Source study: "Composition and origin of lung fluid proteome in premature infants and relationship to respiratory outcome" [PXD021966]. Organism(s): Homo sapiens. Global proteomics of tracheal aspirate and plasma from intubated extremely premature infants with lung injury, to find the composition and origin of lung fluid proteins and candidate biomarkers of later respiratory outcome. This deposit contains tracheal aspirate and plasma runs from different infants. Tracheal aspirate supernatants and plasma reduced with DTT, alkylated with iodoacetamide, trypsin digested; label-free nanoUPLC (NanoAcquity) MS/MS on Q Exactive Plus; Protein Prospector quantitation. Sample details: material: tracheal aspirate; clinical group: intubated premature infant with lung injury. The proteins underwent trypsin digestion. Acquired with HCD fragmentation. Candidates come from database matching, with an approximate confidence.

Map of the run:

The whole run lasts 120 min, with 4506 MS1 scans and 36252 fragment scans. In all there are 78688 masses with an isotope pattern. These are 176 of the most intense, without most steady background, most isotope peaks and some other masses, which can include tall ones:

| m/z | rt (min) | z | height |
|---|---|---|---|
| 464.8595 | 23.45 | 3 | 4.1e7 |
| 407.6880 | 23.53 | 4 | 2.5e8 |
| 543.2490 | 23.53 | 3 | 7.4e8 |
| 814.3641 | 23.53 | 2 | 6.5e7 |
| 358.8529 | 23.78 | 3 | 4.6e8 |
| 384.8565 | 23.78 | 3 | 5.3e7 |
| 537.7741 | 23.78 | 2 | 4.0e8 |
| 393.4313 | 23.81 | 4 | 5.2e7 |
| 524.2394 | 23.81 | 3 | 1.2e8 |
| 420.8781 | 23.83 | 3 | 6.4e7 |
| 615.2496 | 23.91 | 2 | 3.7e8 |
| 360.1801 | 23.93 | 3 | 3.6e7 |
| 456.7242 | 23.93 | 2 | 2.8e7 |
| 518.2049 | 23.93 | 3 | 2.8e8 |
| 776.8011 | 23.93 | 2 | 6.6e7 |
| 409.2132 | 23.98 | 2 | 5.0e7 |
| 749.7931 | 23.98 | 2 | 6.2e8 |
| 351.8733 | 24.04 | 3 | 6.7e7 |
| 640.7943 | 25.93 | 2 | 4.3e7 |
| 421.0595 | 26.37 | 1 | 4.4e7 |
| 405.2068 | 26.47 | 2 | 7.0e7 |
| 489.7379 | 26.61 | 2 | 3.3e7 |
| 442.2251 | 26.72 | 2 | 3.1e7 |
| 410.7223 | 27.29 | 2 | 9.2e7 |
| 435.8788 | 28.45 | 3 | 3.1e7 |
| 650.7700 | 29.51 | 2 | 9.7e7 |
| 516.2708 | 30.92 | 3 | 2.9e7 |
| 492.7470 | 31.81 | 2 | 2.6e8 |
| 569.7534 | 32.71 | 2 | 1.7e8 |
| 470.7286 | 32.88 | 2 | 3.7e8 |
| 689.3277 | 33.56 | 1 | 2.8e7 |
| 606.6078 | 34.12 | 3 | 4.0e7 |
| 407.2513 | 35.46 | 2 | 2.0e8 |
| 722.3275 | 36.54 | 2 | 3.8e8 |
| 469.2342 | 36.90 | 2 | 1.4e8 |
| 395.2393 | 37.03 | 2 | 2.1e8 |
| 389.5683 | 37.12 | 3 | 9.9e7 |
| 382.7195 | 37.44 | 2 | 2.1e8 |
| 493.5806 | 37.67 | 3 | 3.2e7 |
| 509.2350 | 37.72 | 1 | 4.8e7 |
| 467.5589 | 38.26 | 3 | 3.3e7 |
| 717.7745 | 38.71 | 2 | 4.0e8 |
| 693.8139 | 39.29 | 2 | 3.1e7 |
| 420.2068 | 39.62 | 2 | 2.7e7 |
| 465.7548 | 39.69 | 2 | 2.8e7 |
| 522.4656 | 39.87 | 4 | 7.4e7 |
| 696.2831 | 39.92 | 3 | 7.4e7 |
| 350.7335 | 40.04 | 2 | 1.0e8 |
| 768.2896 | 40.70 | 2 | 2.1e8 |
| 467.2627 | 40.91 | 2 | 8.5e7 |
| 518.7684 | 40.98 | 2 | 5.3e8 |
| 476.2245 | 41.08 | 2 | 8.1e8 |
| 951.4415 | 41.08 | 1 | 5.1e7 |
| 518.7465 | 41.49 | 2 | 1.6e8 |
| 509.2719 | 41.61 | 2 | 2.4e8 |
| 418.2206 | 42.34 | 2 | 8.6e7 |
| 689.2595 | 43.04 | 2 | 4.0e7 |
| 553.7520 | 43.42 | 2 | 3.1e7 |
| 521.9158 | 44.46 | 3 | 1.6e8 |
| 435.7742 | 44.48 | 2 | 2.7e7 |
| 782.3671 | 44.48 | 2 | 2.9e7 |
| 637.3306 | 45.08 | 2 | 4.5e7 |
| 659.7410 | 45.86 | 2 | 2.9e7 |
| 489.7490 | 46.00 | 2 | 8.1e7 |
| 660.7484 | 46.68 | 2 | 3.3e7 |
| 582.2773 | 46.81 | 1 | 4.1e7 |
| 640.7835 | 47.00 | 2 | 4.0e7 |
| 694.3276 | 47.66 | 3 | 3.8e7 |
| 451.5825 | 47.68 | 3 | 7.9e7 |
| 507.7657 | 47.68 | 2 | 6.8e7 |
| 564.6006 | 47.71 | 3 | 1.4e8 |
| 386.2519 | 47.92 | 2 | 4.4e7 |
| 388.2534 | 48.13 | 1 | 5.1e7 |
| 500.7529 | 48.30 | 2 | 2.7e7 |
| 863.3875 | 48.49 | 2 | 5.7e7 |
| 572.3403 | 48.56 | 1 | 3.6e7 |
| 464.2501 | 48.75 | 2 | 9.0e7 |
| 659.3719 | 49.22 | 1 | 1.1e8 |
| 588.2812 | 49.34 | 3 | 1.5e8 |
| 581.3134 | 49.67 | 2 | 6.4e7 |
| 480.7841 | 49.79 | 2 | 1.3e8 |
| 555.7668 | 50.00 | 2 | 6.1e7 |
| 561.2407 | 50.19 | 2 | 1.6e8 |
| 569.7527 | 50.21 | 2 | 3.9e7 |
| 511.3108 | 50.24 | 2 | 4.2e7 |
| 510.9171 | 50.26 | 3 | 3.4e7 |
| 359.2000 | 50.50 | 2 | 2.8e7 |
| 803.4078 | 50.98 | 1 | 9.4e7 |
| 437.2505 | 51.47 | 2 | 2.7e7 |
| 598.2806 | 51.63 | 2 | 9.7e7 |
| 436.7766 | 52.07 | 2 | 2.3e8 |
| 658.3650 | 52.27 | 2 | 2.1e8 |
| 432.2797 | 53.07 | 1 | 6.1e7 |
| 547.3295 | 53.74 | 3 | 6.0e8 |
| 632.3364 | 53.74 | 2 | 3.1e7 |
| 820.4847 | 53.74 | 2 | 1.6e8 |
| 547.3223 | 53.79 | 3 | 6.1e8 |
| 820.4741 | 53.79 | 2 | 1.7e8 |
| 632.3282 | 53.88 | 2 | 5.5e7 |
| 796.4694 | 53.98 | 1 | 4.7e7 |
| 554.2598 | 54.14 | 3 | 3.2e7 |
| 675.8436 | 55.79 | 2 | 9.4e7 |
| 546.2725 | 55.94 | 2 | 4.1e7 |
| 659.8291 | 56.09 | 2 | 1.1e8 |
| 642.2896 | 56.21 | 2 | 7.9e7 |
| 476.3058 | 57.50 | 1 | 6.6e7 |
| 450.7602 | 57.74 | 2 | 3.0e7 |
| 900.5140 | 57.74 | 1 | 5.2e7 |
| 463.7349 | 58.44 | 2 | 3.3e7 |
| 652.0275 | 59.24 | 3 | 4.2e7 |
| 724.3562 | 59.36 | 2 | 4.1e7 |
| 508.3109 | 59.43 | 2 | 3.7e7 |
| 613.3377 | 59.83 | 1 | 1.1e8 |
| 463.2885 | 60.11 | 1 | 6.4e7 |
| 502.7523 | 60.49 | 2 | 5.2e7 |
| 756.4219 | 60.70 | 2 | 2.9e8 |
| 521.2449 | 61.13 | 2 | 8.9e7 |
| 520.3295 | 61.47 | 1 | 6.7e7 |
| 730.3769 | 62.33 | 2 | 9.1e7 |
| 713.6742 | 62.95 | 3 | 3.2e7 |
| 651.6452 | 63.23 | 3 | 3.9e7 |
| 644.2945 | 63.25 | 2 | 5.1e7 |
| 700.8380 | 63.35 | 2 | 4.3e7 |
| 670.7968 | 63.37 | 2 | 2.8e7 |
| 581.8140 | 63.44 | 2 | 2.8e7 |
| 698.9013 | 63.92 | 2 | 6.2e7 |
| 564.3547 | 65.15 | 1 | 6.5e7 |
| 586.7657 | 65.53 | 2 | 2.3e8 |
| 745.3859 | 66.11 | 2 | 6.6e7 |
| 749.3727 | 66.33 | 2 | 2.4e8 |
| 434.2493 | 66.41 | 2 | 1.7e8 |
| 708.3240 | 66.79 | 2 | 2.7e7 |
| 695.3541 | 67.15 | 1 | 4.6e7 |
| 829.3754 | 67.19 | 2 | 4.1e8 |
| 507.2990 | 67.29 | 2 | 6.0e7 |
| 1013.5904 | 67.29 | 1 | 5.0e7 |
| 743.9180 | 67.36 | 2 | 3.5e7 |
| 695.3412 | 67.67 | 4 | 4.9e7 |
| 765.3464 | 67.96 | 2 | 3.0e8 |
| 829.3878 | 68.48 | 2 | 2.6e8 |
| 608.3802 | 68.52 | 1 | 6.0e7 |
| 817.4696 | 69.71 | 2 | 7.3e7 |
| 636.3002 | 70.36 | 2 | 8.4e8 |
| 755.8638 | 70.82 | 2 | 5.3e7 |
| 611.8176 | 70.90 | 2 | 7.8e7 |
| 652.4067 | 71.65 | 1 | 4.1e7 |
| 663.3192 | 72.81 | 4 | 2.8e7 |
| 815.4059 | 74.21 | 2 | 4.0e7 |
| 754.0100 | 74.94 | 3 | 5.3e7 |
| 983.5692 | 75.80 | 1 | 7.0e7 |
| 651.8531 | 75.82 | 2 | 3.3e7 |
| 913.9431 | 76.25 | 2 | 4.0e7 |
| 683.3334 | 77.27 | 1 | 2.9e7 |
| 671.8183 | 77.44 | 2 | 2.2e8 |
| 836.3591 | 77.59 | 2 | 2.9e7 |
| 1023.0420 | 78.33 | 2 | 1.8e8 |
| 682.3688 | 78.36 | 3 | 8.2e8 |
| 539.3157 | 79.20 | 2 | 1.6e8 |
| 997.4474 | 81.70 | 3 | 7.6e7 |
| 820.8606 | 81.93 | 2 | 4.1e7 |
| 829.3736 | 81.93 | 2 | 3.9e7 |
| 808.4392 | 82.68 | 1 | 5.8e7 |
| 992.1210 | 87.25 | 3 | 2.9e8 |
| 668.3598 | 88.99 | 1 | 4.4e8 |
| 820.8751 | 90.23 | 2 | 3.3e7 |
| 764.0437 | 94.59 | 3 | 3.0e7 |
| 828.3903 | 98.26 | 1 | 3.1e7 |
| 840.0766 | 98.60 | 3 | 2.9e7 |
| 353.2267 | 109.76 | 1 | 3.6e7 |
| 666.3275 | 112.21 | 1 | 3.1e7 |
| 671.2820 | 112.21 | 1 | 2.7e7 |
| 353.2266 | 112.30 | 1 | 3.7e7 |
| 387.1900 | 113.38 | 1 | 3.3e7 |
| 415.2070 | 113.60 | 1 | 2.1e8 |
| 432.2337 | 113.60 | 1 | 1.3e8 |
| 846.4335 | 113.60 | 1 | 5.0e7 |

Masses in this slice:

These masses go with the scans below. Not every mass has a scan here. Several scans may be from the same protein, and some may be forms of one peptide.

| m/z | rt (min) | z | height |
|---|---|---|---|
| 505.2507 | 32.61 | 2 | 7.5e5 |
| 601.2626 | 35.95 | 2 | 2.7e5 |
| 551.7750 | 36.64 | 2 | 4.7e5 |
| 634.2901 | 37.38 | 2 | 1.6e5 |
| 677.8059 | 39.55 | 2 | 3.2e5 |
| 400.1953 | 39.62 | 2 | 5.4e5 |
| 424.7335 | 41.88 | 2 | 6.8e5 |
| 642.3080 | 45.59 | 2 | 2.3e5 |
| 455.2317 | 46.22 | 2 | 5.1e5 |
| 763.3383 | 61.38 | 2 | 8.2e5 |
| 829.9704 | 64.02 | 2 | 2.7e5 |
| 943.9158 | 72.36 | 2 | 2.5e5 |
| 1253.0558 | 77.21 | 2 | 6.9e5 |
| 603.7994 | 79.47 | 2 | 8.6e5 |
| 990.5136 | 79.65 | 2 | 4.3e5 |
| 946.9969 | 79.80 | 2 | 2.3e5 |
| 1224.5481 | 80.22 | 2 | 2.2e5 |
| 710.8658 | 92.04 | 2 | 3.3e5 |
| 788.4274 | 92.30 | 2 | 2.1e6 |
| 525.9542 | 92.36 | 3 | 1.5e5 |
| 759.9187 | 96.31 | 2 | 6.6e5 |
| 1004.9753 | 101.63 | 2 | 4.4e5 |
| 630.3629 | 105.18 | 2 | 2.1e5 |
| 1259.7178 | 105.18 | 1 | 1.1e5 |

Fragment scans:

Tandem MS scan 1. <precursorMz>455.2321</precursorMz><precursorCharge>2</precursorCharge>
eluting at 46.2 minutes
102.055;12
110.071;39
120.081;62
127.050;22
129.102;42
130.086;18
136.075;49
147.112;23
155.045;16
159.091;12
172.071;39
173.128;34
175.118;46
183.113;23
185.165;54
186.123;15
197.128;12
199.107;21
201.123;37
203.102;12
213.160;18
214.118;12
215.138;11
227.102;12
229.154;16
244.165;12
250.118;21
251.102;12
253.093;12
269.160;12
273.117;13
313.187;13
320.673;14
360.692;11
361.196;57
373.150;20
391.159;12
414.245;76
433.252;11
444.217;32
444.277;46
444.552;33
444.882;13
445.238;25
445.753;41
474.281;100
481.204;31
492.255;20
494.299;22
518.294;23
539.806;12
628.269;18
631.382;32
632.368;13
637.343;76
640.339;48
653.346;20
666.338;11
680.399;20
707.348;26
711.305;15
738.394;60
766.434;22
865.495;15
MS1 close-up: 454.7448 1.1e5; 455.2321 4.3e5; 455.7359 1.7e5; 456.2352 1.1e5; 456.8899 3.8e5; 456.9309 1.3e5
Peak labels:
175.118	y1 +R
361.196	y2 +W
474.281	y3 +L
637.343	y4 +Y
738.394	y5 +T
172.071	b2 +GN
273.117	b3 +T
360.692	y5-H2O++
155.045	b2-NH3
136.075	Y immonium
159.091	W immonium
Best candidate: GNTYLWR, 98%

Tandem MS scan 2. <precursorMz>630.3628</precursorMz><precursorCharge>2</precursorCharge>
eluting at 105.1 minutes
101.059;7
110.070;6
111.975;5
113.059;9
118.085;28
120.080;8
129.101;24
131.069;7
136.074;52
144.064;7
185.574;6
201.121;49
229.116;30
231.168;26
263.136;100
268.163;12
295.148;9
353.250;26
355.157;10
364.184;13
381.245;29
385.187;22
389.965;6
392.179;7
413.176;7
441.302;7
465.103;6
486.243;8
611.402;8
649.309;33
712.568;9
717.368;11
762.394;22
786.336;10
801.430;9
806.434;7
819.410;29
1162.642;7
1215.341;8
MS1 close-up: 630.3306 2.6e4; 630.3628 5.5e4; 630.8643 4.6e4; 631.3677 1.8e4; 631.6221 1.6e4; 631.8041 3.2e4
Peak labels:
118.085	y1 +V
231.168	y2 +I
441.302	y4 +PL
611.402	y6 +IG
229.116	b2 +DL
392.179	b3 +Y
649.309	b6 +SGL
762.394	b7 +I
819.410	b8 +G
201.121	a2
364.184	a3
268.163	internal-IGP
381.245	internal-LIGP
136.074	Y immonium
Best candidate: DLYSGLIGPLIV, 99%

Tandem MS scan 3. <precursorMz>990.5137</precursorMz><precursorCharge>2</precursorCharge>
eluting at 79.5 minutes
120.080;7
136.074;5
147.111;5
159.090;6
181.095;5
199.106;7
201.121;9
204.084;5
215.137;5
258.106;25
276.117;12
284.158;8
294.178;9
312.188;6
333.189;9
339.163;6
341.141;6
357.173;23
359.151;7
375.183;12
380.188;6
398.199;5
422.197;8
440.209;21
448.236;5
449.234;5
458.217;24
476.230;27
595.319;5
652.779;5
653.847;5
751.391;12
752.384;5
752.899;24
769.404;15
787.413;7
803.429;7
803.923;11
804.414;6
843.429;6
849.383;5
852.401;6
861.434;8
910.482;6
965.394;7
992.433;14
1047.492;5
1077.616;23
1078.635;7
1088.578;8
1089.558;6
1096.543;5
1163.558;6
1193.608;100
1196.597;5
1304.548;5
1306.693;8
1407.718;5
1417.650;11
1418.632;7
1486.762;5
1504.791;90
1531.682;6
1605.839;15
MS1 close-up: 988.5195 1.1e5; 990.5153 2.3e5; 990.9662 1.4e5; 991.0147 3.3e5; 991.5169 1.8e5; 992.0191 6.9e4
Peak labels:
147.111	y1 +K
333.189	y2 +W
595.319	y4 +YV
1193.608	y10
1306.693	y11 +L
653.847	y11++
1504.791	y13 +PT
752.899	y13++
1605.839	y14 +T
803.429	y14++
276.117	b3 +SST
375.183	b4 +V
476.230	b5 +T
787.413	b8 +PTL
258.106	b3-H2O
357.173	b4-H2O
458.217	b5-H2O
769.404	b8-H2O
448.236	a5
181.095	internal-TP-H2O
199.106	internal-TP
201.121	internal-TV
215.137	internal-TL
294.178	internal-PTL-H2O
312.188	internal-PTL
136.074	Y immonium
159.090	W immonium
Best candidate: SSTVTPTLPGETLTYVWK, 90%

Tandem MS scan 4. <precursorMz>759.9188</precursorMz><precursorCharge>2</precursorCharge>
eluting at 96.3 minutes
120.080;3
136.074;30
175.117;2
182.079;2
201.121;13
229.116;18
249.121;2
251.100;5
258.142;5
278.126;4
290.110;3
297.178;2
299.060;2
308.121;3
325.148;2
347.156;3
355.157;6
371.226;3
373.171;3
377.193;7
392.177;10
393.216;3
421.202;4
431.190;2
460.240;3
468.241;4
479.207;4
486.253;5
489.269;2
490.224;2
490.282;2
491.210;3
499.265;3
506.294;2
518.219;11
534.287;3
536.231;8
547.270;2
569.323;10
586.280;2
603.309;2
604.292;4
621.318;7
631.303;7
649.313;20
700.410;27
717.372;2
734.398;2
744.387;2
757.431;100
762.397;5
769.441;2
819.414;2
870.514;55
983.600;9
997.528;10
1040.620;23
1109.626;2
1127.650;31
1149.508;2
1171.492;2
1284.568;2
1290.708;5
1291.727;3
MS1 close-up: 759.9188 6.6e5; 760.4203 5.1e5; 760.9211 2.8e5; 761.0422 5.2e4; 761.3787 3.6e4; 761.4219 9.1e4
Against scan 2, the neutral mass is about 259.11 Da heavier. Recurring here: scan 2's b2, b3, b6, b7 and b8. Shifted by that mass: that scan's y1 to 377.193 (y3 here), y4 to 700.410 (y6 here), y6 to 870.514 (y8 here).
Peak labels:
175.117	y1 +R
278.126	y2 +C
377.193	y3 +V
700.410	y6 +PLI
757.431	y7 +G
870.514	y8 +I
983.600	y9 +L
1040.620	y10 +G
1127.650	y11 +S
1290.708	y12 +Y
229.116	b2 +DL
392.177	b3 +Y
479.207	b4 +S
536.231	b5 +G
649.313	b6 +L
762.397	b7 +I
819.414	b8 +G
518.219	b5-H2O
631.303	b6-H2O
744.387	b7-H2O
201.121	a2
621.318	a6
734.398	a7
251.100	internal-YS
258.142	internal-SGL
290.110	internal-YSG-H2O
308.121	internal-YSG
371.226	internal-SGLI
421.202	internal-LYSG
136.074	Y immonium
Best candidate: DLYSGLIGPLIVCR, 99%

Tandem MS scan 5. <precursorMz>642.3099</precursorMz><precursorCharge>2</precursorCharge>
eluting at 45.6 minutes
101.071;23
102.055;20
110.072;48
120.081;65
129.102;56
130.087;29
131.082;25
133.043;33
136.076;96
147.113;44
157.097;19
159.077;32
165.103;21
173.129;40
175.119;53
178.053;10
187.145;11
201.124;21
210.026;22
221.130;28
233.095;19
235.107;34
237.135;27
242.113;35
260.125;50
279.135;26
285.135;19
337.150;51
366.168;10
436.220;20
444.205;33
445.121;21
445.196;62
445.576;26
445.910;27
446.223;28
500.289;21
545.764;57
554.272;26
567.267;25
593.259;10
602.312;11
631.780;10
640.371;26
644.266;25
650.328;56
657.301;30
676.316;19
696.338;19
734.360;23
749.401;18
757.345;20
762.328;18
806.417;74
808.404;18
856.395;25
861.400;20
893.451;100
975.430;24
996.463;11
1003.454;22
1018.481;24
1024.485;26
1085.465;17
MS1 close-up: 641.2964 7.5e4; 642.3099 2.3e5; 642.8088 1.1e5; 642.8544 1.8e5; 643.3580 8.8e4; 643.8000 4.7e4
Peak labels:
175.119	y1 +R
650.328	y5
749.401	y6 +V
806.417	y7 +G
893.451	y8 +S
1024.485	y9 +M
159.077	b2 +SA
260.125	b3 +T
554.272	y10-H2O++
242.113	b3-H2O
131.082	a2
133.043	C(cam) immonium
Best candidate: SATMSGVTTC[Carbamidomethyl]LR, 99%

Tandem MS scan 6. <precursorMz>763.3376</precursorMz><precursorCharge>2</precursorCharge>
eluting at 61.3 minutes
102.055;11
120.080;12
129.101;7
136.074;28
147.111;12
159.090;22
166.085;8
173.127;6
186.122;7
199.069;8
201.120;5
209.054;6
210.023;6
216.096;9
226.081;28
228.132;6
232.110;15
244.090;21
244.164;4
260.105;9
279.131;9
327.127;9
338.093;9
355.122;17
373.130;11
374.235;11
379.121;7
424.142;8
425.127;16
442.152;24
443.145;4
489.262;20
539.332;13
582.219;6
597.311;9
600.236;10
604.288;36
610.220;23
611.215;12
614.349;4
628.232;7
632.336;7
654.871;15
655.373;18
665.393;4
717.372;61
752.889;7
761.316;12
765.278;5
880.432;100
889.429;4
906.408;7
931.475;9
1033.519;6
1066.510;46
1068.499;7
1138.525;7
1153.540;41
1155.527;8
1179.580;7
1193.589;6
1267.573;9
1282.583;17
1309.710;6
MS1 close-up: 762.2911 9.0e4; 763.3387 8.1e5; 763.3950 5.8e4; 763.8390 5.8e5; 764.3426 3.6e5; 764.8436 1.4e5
Peak labels:
147.111	y1 +K
374.235	y3 +NI
489.262	y4 +D
604.288	y5 +D
717.372	y6 +L
880.432	y7 +Y
1066.510	y8 +W
1153.540	y9 +S
1282.583	y10 +E
244.090	b2 +EN
373.130	b3 +E
129.101	y1-H2O
226.081	b2-H2O
355.122	b3-H2O
442.152	b4-H2O
628.232	b5-H2O
102.055	a1
216.096	a2
228.132	internal-NI
136.074	Y immonium
159.090	W immonium
Best candidate: ENESWYLDDNIK, 99%

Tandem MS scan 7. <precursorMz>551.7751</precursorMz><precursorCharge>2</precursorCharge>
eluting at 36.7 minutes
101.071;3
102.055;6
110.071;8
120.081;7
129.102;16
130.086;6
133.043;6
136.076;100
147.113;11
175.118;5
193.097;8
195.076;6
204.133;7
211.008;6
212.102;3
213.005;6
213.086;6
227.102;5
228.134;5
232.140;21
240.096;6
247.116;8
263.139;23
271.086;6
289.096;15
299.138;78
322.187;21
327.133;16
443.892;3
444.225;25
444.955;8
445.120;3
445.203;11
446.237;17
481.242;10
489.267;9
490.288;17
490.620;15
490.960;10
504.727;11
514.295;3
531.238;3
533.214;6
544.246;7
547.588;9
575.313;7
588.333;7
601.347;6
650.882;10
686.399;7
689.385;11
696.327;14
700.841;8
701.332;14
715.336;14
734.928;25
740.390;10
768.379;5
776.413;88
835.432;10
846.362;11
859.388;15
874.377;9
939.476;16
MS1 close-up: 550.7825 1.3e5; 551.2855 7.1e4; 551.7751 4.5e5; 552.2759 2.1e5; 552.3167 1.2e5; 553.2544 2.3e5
Peak labels:
147.113	y1 +K
489.267	y4 +DQV
588.333	y5 +V
689.385	y6 +T
776.413	y7 +S
939.476	y8 +Y
327.133	b2 +YY
129.102	y1-H2O
130.086	y1-NH3
299.138	a2
101.071	Q immonium
136.076	Y immonium
Best candidate: YYSTVDQVK, 99%

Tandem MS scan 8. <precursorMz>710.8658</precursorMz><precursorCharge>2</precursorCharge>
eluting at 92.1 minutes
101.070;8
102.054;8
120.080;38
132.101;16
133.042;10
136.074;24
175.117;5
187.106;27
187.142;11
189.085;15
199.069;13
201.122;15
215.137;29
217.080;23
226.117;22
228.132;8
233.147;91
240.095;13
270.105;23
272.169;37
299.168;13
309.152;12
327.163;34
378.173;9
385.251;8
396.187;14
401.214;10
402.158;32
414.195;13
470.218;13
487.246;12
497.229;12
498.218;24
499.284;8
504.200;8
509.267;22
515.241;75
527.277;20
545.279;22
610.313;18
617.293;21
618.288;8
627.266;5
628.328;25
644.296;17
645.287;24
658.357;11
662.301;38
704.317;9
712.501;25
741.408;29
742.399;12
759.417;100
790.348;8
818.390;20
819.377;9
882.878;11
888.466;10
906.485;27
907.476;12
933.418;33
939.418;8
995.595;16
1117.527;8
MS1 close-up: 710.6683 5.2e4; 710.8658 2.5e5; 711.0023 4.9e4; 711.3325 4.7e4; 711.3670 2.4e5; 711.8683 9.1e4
Peak labels:
132.101	y1 +L
233.147	y2 +T
759.417	y7
906.485	y8 +F
217.080	b2 +DT
402.158	b4 +AN
515.241	b5 +L
662.301	b6 +F
215.137	y2-H2O
741.408	y7-H2O
888.466	y8-H2O
199.069	b2-H2O
270.105	b3-H2O
497.229	b5-H2O
498.218	b5-NH3
644.296	b6-H2O
645.287	b6-NH3
189.085	a2
487.246	a5
201.122	internal-SL
226.117	internal-PQ
228.132	internal-NL
299.168	internal-ANL
309.152	internal-PQT-H2O
327.163	internal-PQT
414.195	internal-PQTS
527.277	internal-PQTSL
628.328	internal-PQTSLT
101.070	Q immonium
120.080	F immonium
Best candidate: DTANLFPQTSLTL, 99%

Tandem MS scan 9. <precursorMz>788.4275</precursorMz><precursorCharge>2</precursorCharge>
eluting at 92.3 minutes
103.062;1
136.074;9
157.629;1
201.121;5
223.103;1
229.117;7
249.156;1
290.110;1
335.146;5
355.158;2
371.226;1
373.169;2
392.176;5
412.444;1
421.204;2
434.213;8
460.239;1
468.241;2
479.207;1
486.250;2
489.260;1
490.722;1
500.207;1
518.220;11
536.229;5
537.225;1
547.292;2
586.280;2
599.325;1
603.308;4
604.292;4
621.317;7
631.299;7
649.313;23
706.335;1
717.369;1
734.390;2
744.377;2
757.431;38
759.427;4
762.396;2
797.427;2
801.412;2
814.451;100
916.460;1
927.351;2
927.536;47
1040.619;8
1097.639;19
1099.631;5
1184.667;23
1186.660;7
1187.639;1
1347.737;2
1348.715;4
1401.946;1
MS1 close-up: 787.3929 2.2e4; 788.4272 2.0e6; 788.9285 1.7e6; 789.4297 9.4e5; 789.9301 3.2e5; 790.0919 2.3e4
Relative to scan 4, this peptide measures about 57.02 Da heavier. Recurring here: that scan's b2, b3, b4, b5, b6 and b7. Moved by the same mass: scan 4's y2 to 335.146, y3 to 434.213, y6 to 757.431, y7 to 814.451, y8 to 927.536.
Peak labels:
335.146	y2 +C[Carbamidomethyl]R
434.213	y3 +V
547.292	y4 +I
757.431	y6 +PL
814.451	y7 +G
927.536	y8 +I
1040.619	y9 +L
1097.639	y10 +G
1184.667	y11 +S
1347.737	y12 +Y
229.117	b2 +DL
392.176	b3 +Y
479.207	b4 +S
536.229	b5 +G
649.313	b6 +L
762.396	b7 +I
916.460	b9 +GP
797.427	y7-NH3
518.220	b5-H2O
631.299	b6-H2O
744.377	b7-H2O
801.412	b8-H2O
201.121	a2
621.317	a6
371.226	internal-SGLI
421.204	internal-LYSG
136.074	Y immonium
Best candidate: DLYSGLIGPLIVC[Carbamidomethyl]R, 99%

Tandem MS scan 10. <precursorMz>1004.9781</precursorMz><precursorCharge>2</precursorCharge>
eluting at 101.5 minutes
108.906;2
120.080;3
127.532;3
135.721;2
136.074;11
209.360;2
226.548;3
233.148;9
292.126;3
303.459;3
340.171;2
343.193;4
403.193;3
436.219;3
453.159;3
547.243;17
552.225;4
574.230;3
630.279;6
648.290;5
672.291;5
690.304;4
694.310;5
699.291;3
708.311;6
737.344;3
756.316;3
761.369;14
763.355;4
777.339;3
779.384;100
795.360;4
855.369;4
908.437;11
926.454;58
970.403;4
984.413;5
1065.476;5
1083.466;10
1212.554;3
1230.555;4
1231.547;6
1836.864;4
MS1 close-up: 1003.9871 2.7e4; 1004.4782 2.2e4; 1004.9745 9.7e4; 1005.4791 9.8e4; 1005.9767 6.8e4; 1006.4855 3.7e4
Peak labels:
233.148	y2 +TL
779.384	y7
926.454	y8 +F
708.311	b7
970.403	b9 +FD
1230.555	b11 +IF
343.193	y3-H2O
761.369	y7-H2O
908.437	y8-H2O
690.304	b7-H2O
1065.476	b10-H2O
1212.554	b11-H2O
292.126	internal-YQ
403.193	internal-FPGT
453.159	internal-YSSD
547.243	internal-PGTYQ
648.290	internal-PGTYQT
120.080	F immonium
136.074	Y immonium
Best candidate: GVYSSDVFDIFPGTYQTL, 90%

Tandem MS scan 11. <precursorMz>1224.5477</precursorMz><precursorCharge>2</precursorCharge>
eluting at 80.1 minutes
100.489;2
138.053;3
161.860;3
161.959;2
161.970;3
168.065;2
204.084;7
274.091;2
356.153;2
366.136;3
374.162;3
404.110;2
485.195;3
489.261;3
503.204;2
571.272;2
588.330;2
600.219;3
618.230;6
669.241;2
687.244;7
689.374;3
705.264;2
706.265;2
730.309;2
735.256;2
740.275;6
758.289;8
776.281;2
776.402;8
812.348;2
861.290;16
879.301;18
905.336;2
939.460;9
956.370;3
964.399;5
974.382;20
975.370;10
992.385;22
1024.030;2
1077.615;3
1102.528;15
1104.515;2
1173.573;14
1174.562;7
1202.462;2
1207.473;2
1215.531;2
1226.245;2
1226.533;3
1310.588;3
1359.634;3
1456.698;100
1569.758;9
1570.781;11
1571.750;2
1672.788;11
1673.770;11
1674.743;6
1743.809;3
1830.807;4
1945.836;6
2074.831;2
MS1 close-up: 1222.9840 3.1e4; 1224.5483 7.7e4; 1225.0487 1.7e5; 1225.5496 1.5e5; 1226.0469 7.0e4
Compared with scan 7, the neutral mass is about 1345.55 Da heavier. The peaks in common include that scan's y4, y5, y6, y7 and y8.
Peak labels:
489.261	y4
588.330	y5 +V
689.374	y6 +T
776.402	y7 +S
939.460	y8 +Y
1102.528	y9 +Y
1173.573	y10 +A
1359.634	y11 +W
1456.698	y12 +P
1569.758	y13 +I
1672.788	y14 +C
1743.809	y15 +A
374.162	b5
503.204	b6 +E
618.230	b7 +D
705.264	b8 +S
879.301	b10 +AC
992.385	b11 +I
2074.831	b20
356.153	b5-H2O
485.195	b6-H2O
600.219	b7-H2O
687.244	b8-H2O
758.289	b9-H2O
861.290	b10-H2O
974.382	b11-H2O
964.399	a11
1215.531	precursor-H2O++
Best candidate: SGAGTEDSACIPWAYYSTVDQVK, 99%

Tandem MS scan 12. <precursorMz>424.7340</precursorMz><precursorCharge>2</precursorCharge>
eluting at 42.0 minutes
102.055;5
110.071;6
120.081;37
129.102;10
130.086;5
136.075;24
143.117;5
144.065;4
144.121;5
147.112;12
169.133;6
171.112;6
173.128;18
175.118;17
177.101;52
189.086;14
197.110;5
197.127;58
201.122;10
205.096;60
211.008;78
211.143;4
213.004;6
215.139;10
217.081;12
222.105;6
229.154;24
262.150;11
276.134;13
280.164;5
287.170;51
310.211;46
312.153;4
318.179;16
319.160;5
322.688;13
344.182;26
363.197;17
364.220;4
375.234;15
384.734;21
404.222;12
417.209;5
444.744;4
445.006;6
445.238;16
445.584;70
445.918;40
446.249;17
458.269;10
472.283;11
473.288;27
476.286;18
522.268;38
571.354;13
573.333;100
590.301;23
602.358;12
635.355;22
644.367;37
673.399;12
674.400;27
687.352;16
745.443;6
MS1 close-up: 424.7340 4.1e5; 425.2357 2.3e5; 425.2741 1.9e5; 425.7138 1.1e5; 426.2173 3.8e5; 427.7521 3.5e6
Peak labels:
175.118	y1 +R
262.150	y2 +S
363.197	y3 +T
476.286	y4 +L
573.333	y5 +P
287.170	y5++
644.367	y6 +A
322.688	y6++
205.096	b2 +GF
276.134	b3 +A
458.269	y4-H2O
177.101	a2
120.081	F immonium
Best candidate: GFAPLTSR, 99%

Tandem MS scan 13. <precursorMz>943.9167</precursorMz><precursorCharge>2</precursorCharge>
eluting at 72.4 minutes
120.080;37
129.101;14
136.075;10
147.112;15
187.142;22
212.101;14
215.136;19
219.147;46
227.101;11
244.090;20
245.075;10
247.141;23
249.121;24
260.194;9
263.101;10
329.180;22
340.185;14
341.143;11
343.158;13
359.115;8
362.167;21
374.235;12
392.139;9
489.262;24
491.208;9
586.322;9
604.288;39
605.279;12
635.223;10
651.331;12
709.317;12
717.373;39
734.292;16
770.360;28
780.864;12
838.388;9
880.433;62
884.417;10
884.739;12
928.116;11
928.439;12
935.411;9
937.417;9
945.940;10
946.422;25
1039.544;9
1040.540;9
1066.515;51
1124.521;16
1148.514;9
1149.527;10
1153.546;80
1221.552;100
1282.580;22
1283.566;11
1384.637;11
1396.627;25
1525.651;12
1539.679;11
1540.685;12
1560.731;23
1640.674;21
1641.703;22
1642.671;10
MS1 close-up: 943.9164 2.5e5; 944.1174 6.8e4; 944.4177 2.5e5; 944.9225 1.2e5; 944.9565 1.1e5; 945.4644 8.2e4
Relative to scan 6, the neutral mass is about 361.16 Da heavier. Recurring here: scan 6's y3, y4, y5, y6, y7, y8, y9 and y10. Shifted by that mass: that scan's b3 to 734.292 (b6 here).
Peak labels:
147.112	y1 +K
260.194	y2 +I
374.235	y3 +N
489.262	y4 +D
604.288	y5 +D
717.373	y6 +L
880.433	y7 +Y
1066.515	y8 +W
1153.546	y9 +S
1282.580	y10 +E
1396.627	y11 +N
1525.651	y12 +E
247.141	b2 +VF
362.167	b3 +D
491.208	b4 +E
734.292	b6 +NE
129.101	y1-H2O
219.147	a2
935.411	precursor-NH3++
244.090	internal-EN
245.075	internal-DE
263.101	internal-FD
343.158	internal-DNI
359.115	internal-DEN
392.139	internal-FDE
120.080	F immonium
136.075	Y immonium
Best candidate: VFDENESWYLDDNIK, 99%

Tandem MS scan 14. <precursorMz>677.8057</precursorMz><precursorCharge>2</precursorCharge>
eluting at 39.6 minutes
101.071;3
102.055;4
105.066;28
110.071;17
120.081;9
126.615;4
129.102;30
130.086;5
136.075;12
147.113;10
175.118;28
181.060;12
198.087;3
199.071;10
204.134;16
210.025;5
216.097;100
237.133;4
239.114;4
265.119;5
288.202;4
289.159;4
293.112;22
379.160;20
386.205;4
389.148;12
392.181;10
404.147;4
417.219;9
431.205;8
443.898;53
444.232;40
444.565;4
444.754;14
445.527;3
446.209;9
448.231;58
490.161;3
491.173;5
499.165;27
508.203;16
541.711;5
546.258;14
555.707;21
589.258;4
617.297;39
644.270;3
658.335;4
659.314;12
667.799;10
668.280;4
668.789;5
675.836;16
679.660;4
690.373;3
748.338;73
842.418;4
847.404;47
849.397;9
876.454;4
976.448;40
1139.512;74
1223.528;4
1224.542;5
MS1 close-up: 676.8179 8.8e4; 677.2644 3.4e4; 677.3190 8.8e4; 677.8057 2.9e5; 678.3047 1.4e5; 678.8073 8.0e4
Peak labels:
175.118	y1 +R
289.159	y2 +N
417.219	y3 +Q
546.258	y4 +E
617.297	y5 +A
748.338	y6 +M
847.404	y7 +V
976.448	y8 +E
1139.512	y9 +Y
216.097	b2 +SQ
379.160	b3 +Y
508.203	b4 +E
198.087	b2-H2O
199.071	b2-NH3
491.173	b4-NH3
589.258	b5-H2O
265.119	internal-YE-CO
293.112	internal-YE
392.181	internal-YEV
101.071	Q immonium
102.055	E immonium
136.075	Y immonium
Best candidate: SQYEVMAEQNR, 99%

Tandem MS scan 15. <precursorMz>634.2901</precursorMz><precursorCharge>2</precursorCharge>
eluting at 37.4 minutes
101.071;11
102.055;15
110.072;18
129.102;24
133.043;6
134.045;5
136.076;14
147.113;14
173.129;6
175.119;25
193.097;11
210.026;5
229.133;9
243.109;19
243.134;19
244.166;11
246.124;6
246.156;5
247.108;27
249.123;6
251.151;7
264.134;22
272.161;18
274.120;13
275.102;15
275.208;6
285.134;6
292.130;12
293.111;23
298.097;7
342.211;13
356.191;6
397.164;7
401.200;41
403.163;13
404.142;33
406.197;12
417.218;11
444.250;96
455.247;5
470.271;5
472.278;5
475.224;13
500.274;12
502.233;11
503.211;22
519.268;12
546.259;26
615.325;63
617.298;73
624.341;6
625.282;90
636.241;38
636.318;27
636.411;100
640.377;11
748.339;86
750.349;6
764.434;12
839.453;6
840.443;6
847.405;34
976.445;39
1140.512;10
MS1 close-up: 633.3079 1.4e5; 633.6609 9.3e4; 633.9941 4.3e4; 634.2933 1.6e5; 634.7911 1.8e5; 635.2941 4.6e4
Relative to scan 14, the neutral mass is about 87.03 Da lighter. Shared peaks include that scan's y1, y3, y4, y5, y6, y7 and y8. Shifted by that mass: that scan's b3 to 292.130 (b2 here).
Peak labels:
175.119	y1 +R
417.218	y3 +QN
546.259	y4 +E
617.298	y5 +A
748.339	y6 +M
847.405	y7 +V
976.445	y8 +E
292.130	b2 +QY
274.120	b2-H2O
275.102	b2-NH3
403.163	b3-H2O
404.142	b3-NH3
502.233	b4-H2O
503.211	b4-NH3
101.071	a1
264.134	a2
625.282	precursor-H2O++
243.109	internal-QN
293.111	internal-YE
102.055	E immonium
136.076	Y immonium
Best candidate: QYEVMAEQNR, 99%

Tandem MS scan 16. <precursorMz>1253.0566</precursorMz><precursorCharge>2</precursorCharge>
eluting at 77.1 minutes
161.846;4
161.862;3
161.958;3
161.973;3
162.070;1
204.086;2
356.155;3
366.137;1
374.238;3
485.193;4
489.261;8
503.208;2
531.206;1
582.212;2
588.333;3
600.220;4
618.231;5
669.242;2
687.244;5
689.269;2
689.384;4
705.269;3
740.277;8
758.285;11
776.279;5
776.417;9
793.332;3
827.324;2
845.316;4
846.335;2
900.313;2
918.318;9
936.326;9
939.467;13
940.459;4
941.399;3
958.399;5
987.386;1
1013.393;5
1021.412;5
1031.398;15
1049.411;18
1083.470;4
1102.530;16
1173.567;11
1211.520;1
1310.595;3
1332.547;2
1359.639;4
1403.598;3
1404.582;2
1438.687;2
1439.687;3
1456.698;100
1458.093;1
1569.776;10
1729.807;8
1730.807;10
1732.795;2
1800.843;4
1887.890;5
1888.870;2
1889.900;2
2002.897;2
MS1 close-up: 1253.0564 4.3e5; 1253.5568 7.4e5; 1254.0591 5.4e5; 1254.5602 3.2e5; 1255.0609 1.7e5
Compared with scan 11, the neutral mass is about 57.02 Da heavier. The peaks in common include scan 11's y6, y7, y8, y9, y10, y11, y12 and y13. Moved by the same mass: scan 11's b10 to 936.326, b11 to 1049.411, y14 to 1729.807, y15 to 1800.843.
Peak labels:
374.238	y3 +QVK
489.261	y4 +D
588.333	y5 +V
689.384	y6 +T
776.417	y7 +S
939.467	y8 +Y
1102.530	y9 +Y
1173.567	y10 +A
1359.639	y11 +W
1456.698	y12 +P
1569.776	y13 +I
1729.807	y14 +C[Carbamidomethyl]
1800.843	y15 +A
1887.890	y16 +S
2002.897	y17 +D
503.208	b6
618.231	b7 +D
705.269	b8 +S
936.326	b10 +AC[Carbamidomethyl]
1049.411	b11 +I
1332.547	b13 +PW
1403.598	b14 +A
1438.687	y12-H2O
1439.687	y12-NH3
356.155	b5-H2O
485.193	b6-H2O
600.220	b7-H2O
687.244	b8-H2O
758.285	b9-H2O
918.318	b10-H2O
1031.398	b11-H2O
1021.412	a11
1730.807	y14 iso1
Best candidate: SGAGTEDSAC[Carbamidomethyl]IPWAYYSTVDQVK, 99%

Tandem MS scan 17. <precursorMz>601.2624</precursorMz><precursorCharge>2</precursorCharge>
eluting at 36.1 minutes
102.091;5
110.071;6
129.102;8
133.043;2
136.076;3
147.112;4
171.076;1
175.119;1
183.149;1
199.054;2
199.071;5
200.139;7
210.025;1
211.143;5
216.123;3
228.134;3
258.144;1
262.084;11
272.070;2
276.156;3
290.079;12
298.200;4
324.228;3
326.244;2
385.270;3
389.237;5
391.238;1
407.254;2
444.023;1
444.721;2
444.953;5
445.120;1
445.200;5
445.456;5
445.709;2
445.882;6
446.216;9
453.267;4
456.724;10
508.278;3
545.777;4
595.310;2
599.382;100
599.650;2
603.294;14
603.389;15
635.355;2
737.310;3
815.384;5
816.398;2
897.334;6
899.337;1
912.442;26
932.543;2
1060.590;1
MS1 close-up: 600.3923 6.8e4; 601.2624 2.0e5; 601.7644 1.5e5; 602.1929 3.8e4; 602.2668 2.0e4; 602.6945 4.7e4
Peak labels:
147.112	y1 +K
508.278	y4 +PTY
595.310	y5 +S
815.384	y7 +GY
912.442	y8 +P
456.724	y8++
290.079	b2 +C[Carbamidomethyl]E
129.102	y1-H2O
272.070	b2-H2O
133.043	a1
262.084	a2
136.076	Y immonium
Best candidate: C[Carbamidomethyl]EPGYSPTYK, 99%

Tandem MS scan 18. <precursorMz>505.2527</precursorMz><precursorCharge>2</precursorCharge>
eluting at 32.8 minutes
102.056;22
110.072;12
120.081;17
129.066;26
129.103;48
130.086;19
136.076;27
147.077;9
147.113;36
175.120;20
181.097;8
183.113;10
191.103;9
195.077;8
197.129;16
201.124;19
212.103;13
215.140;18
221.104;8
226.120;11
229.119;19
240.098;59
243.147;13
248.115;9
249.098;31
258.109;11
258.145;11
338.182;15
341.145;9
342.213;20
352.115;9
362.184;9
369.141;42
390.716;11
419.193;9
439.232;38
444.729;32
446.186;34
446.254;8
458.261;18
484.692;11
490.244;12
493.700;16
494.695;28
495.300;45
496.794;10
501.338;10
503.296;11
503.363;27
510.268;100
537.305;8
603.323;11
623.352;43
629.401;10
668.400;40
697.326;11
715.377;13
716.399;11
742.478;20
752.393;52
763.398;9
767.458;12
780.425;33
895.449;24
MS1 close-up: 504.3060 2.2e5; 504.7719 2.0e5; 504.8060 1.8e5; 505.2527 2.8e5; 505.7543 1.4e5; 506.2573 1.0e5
Peak labels:
175.120	y1 +R
338.182	y2 +Y
439.232	y3 +T
510.268	y4 +A
623.352	y5 +I
752.393	y6 +E
258.109	b2 +EQ
240.098	b2-H2O
369.141	b3-H2O
102.056	a1
136.076	Y immonium
Best candidate: EQEIATYR, 99%

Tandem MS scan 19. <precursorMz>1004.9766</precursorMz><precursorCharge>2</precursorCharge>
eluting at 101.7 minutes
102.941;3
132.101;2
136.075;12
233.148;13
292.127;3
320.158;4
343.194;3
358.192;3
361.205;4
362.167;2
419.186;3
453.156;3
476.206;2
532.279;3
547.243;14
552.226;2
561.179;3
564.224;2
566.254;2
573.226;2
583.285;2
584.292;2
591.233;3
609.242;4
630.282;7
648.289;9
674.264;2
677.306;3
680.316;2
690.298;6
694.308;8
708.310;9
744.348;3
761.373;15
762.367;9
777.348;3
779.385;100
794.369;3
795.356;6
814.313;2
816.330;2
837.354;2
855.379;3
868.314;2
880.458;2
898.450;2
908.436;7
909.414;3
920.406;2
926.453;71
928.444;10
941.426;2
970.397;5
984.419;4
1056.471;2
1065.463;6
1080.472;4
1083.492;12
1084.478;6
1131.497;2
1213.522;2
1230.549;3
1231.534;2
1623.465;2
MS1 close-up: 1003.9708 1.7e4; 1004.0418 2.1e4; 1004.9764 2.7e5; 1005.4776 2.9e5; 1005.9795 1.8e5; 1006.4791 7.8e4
Same precursor as scan 10 and at about the same time. Recurring here: that scan's b7, b9, b11, y2, y7 and y8.
Peak labels:
132.101	y1 +L
233.148	y2 +T
361.205	y3 +Q
779.385	y7
926.453	y8 +F
320.158	b3 +GVY
609.242	b6 +SSD
708.310	b7 +V
855.379	b8 +F
970.397	b9 +D
1083.492	b10 +I
1230.549	b11 +F
343.194	y3-H2O
761.373	y7-H2O
762.367	y7-NH3
908.436	y8-H2O
909.414	y8-NH3
476.206	b5-H2O
591.233	b6-H2O
690.298	b7-H2O
1065.463	b10-H2O
680.316	a7
292.127	internal-YQ
362.167	internal-DVF
419.186	internal-PGTY
453.156	internal-YSSD
547.243	internal-PGTYQ
648.289	internal-PGTYQT
136.075	Y immonium
Best candidate: GVYSSDVFDIFPGTYQTL, 99%

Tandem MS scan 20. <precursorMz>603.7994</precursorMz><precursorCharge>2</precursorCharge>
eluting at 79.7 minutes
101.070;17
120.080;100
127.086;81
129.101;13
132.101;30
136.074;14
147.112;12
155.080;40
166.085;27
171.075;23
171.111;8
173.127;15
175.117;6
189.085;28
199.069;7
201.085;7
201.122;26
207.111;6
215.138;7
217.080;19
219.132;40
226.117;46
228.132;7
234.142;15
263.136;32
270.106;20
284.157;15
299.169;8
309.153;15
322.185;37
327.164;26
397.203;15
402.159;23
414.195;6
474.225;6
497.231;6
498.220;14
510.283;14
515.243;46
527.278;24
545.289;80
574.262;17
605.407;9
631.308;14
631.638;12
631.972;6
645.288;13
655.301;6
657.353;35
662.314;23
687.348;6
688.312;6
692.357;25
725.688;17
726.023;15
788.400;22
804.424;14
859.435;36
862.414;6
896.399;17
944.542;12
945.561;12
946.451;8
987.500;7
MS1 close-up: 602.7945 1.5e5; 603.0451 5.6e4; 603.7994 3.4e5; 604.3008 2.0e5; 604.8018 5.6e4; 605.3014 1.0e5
Against scan 8, this peptide measures about 214.13 Da lighter. Shared peaks include that scan's b2, b4, b5, b6 and y1. Shifted by that mass: that scan's y7 to 545.289 (y5 here), y8 to 692.357 (y6 here).
Peak labels:
132.101	y1 +L
219.132	y2 +S
545.289	y5 +PQT
692.357	y6 +F
217.080	b2 +DT
402.159	b4 +AN
515.243	b5 +L
662.314	b6 +F
201.122	y2-H2O
527.278	y5-H2O
199.069	b2-H2O
270.106	b3-H2O
497.231	b5-H2O
498.220	b5-NH3
645.288	b6-NH3
189.085	a2
299.169	internal-ANL
309.153	internal-PQT-H2O
327.164	internal-PQT
414.195	internal-PQTS
101.070	Q immonium
120.080	F immonium
Best candidate: DTANLFPQTSL, 99%

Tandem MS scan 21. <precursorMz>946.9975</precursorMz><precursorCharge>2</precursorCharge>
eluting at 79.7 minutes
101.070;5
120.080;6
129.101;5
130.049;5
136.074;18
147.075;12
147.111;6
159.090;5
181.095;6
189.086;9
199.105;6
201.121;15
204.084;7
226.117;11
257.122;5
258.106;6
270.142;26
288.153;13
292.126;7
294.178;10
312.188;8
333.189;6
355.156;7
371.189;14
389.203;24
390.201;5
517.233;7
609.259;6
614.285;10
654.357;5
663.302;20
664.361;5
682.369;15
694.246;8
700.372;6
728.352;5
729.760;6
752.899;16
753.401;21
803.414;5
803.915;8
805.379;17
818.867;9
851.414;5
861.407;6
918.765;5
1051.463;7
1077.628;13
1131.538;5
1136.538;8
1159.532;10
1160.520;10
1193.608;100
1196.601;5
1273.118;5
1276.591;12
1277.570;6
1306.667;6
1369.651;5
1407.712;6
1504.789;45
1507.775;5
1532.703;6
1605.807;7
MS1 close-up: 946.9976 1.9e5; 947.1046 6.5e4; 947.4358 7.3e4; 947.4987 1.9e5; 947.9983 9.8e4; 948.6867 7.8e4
Compared with scan 3, this peptide measures about 87.03 Da lighter. Shared peaks include that scan's y1, y2, y10, y13, y13++ and y14++. Moved by the same mass: that scan's b3 to 189.086 (b2 here), b4 to 288.153 (b3 here), b5 to 389.203 (b4 here).
Peak labels:
147.111	y1 +K
333.189	y2 +W
1193.608	y10
1504.789	y13 +PTL
752.899	y13++
803.414	y14++ +T
189.086	b2 +ST
288.153	b3 +V
389.203	b4 +T
129.101	y1-H2O
270.142	b3-H2O
371.189	b4-H2O
682.369	b7-H2O
181.095	internal-TP-H2O
199.105	internal-TP
201.121	internal-TV
294.178	internal-PTL-H2O
312.188	internal-PTL
136.074	Y immonium
159.090	W immonium
753.401	y13++ iso1
803.915	y14++ iso1
Best candidate: STVTPTLPGETLTYVWK, 90%

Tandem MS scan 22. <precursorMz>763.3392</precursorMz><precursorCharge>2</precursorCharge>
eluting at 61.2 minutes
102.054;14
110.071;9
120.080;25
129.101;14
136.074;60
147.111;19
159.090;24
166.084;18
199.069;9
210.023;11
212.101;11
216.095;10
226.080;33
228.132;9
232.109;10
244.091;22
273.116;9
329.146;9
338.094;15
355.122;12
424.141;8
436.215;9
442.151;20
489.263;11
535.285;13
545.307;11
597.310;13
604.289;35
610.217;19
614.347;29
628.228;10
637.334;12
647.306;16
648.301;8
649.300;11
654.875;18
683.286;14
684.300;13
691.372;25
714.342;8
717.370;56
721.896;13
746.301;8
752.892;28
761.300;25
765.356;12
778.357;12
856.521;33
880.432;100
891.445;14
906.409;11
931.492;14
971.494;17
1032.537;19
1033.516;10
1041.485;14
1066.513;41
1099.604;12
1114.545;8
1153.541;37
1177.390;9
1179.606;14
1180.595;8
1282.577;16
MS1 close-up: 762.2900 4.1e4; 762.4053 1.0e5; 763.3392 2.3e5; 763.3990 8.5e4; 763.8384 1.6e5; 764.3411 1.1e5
Same precursor as scan 6 and at about the same time. Shared peaks include scan 6's y1, y4, y5, y6, y7, y8, y9 and y10.
Peak labels:
147.111	y1 +K
489.263	y4 +DNI
604.289	y5 +D
717.370	y6 +L
880.432	y7 +Y
1066.513	y8 +W
1153.541	y9 +S
1282.577	y10 +E
244.091	b2 +EN
129.101	y1-H2O
226.080	b2-H2O
355.122	b3-H2O
442.151	b4-H2O
628.228	b5-H2O
102.054	a1
216.095	a2
228.132	internal-NI
136.074	Y immonium
159.090	W immonium
Best candidate: ENESWYLDDNIK, 99%

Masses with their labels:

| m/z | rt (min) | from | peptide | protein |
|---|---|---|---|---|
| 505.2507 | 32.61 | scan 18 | EQEIATYR | KRT19 (or a close relative) |
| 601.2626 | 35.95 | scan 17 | C[Carbamidomethyl]EPGYSPTYK | CTSB |
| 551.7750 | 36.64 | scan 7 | YYSTVDQVK | CP |
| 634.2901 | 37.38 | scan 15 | QYEVMAEQNR | KRT19 (or a close relative) |
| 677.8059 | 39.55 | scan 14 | SQYEVMAEQNR | KRT19 (or a close relative) |
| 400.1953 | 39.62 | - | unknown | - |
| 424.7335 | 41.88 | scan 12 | GFAPLTSR | TUBB4B (or a close relative) |
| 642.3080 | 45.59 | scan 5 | SATMSGVTTC[Carbamidomethyl]LR | TUBB4B (or a close relative) |
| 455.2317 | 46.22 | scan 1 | GNTYLWR | CP |
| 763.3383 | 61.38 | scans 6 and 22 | ENESWYLDDNIK | CP (or a close relative) |
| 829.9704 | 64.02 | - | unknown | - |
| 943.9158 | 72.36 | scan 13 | VFDENESWYLDDNIK | CP |
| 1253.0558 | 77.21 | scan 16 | SGAGTEDSAC[Carbamidomethyl]IPWAYYSTVDQVK | CP |
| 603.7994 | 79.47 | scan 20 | DTANLFPQTSL | CP |
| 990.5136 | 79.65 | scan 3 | SSTVTPTLPGETLTYVWK | CP |
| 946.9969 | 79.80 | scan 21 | STVTPTLPGETLTYVWK | CP |
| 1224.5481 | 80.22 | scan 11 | SGAGTEDSACIPWAYYSTVDQVK | CP |
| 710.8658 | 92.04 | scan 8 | DTANLFPQTSLTL | CP |
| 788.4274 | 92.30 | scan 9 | DLYSGLIGPLIVC[Carbamidomethyl]R | CP |
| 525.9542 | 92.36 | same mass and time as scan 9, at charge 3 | DLYSGLIGPLIVC[Carbamidomethyl]R | CP |
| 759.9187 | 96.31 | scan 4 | DLYSGLIGPLIVCR | CP |
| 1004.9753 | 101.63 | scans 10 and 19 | GVYSSDVFDIFPGTYQTL | CP |
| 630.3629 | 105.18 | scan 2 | DLYSGLIGPLIV | CP |
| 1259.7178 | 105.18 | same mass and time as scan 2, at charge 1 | DLYSGLIGPLIV | CP |

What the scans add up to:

- Scans 1, 2, 3, 4, 6, 7, 8, 9, 10, 11, 13, 16, 19, 20, 21 and 22: 12 peptides of Ceruloplasmin (CP, P00450). These scans cover residues 662-668, 673-685, 843-860, 865-901, 922-936 and 1009-1026 of its 1065 residues. 1 of the peptides could also come from a close relative.
- Scans 5 and 12: 2 peptides of Tubulin beta-4B chain (TUBB4B, P68371). These scans cover residues 230-241 and 269-276 of its 445 residues. Each could also come from a close relative.
- Scans 14, 15 and 18: 3 peptides of Keratin, type I cytoskeletal 19 (KRT19, P08727). These scans cover residues 254-264 and 374-381 of its 400 residues. 1 of the peptides could also come from a close relative.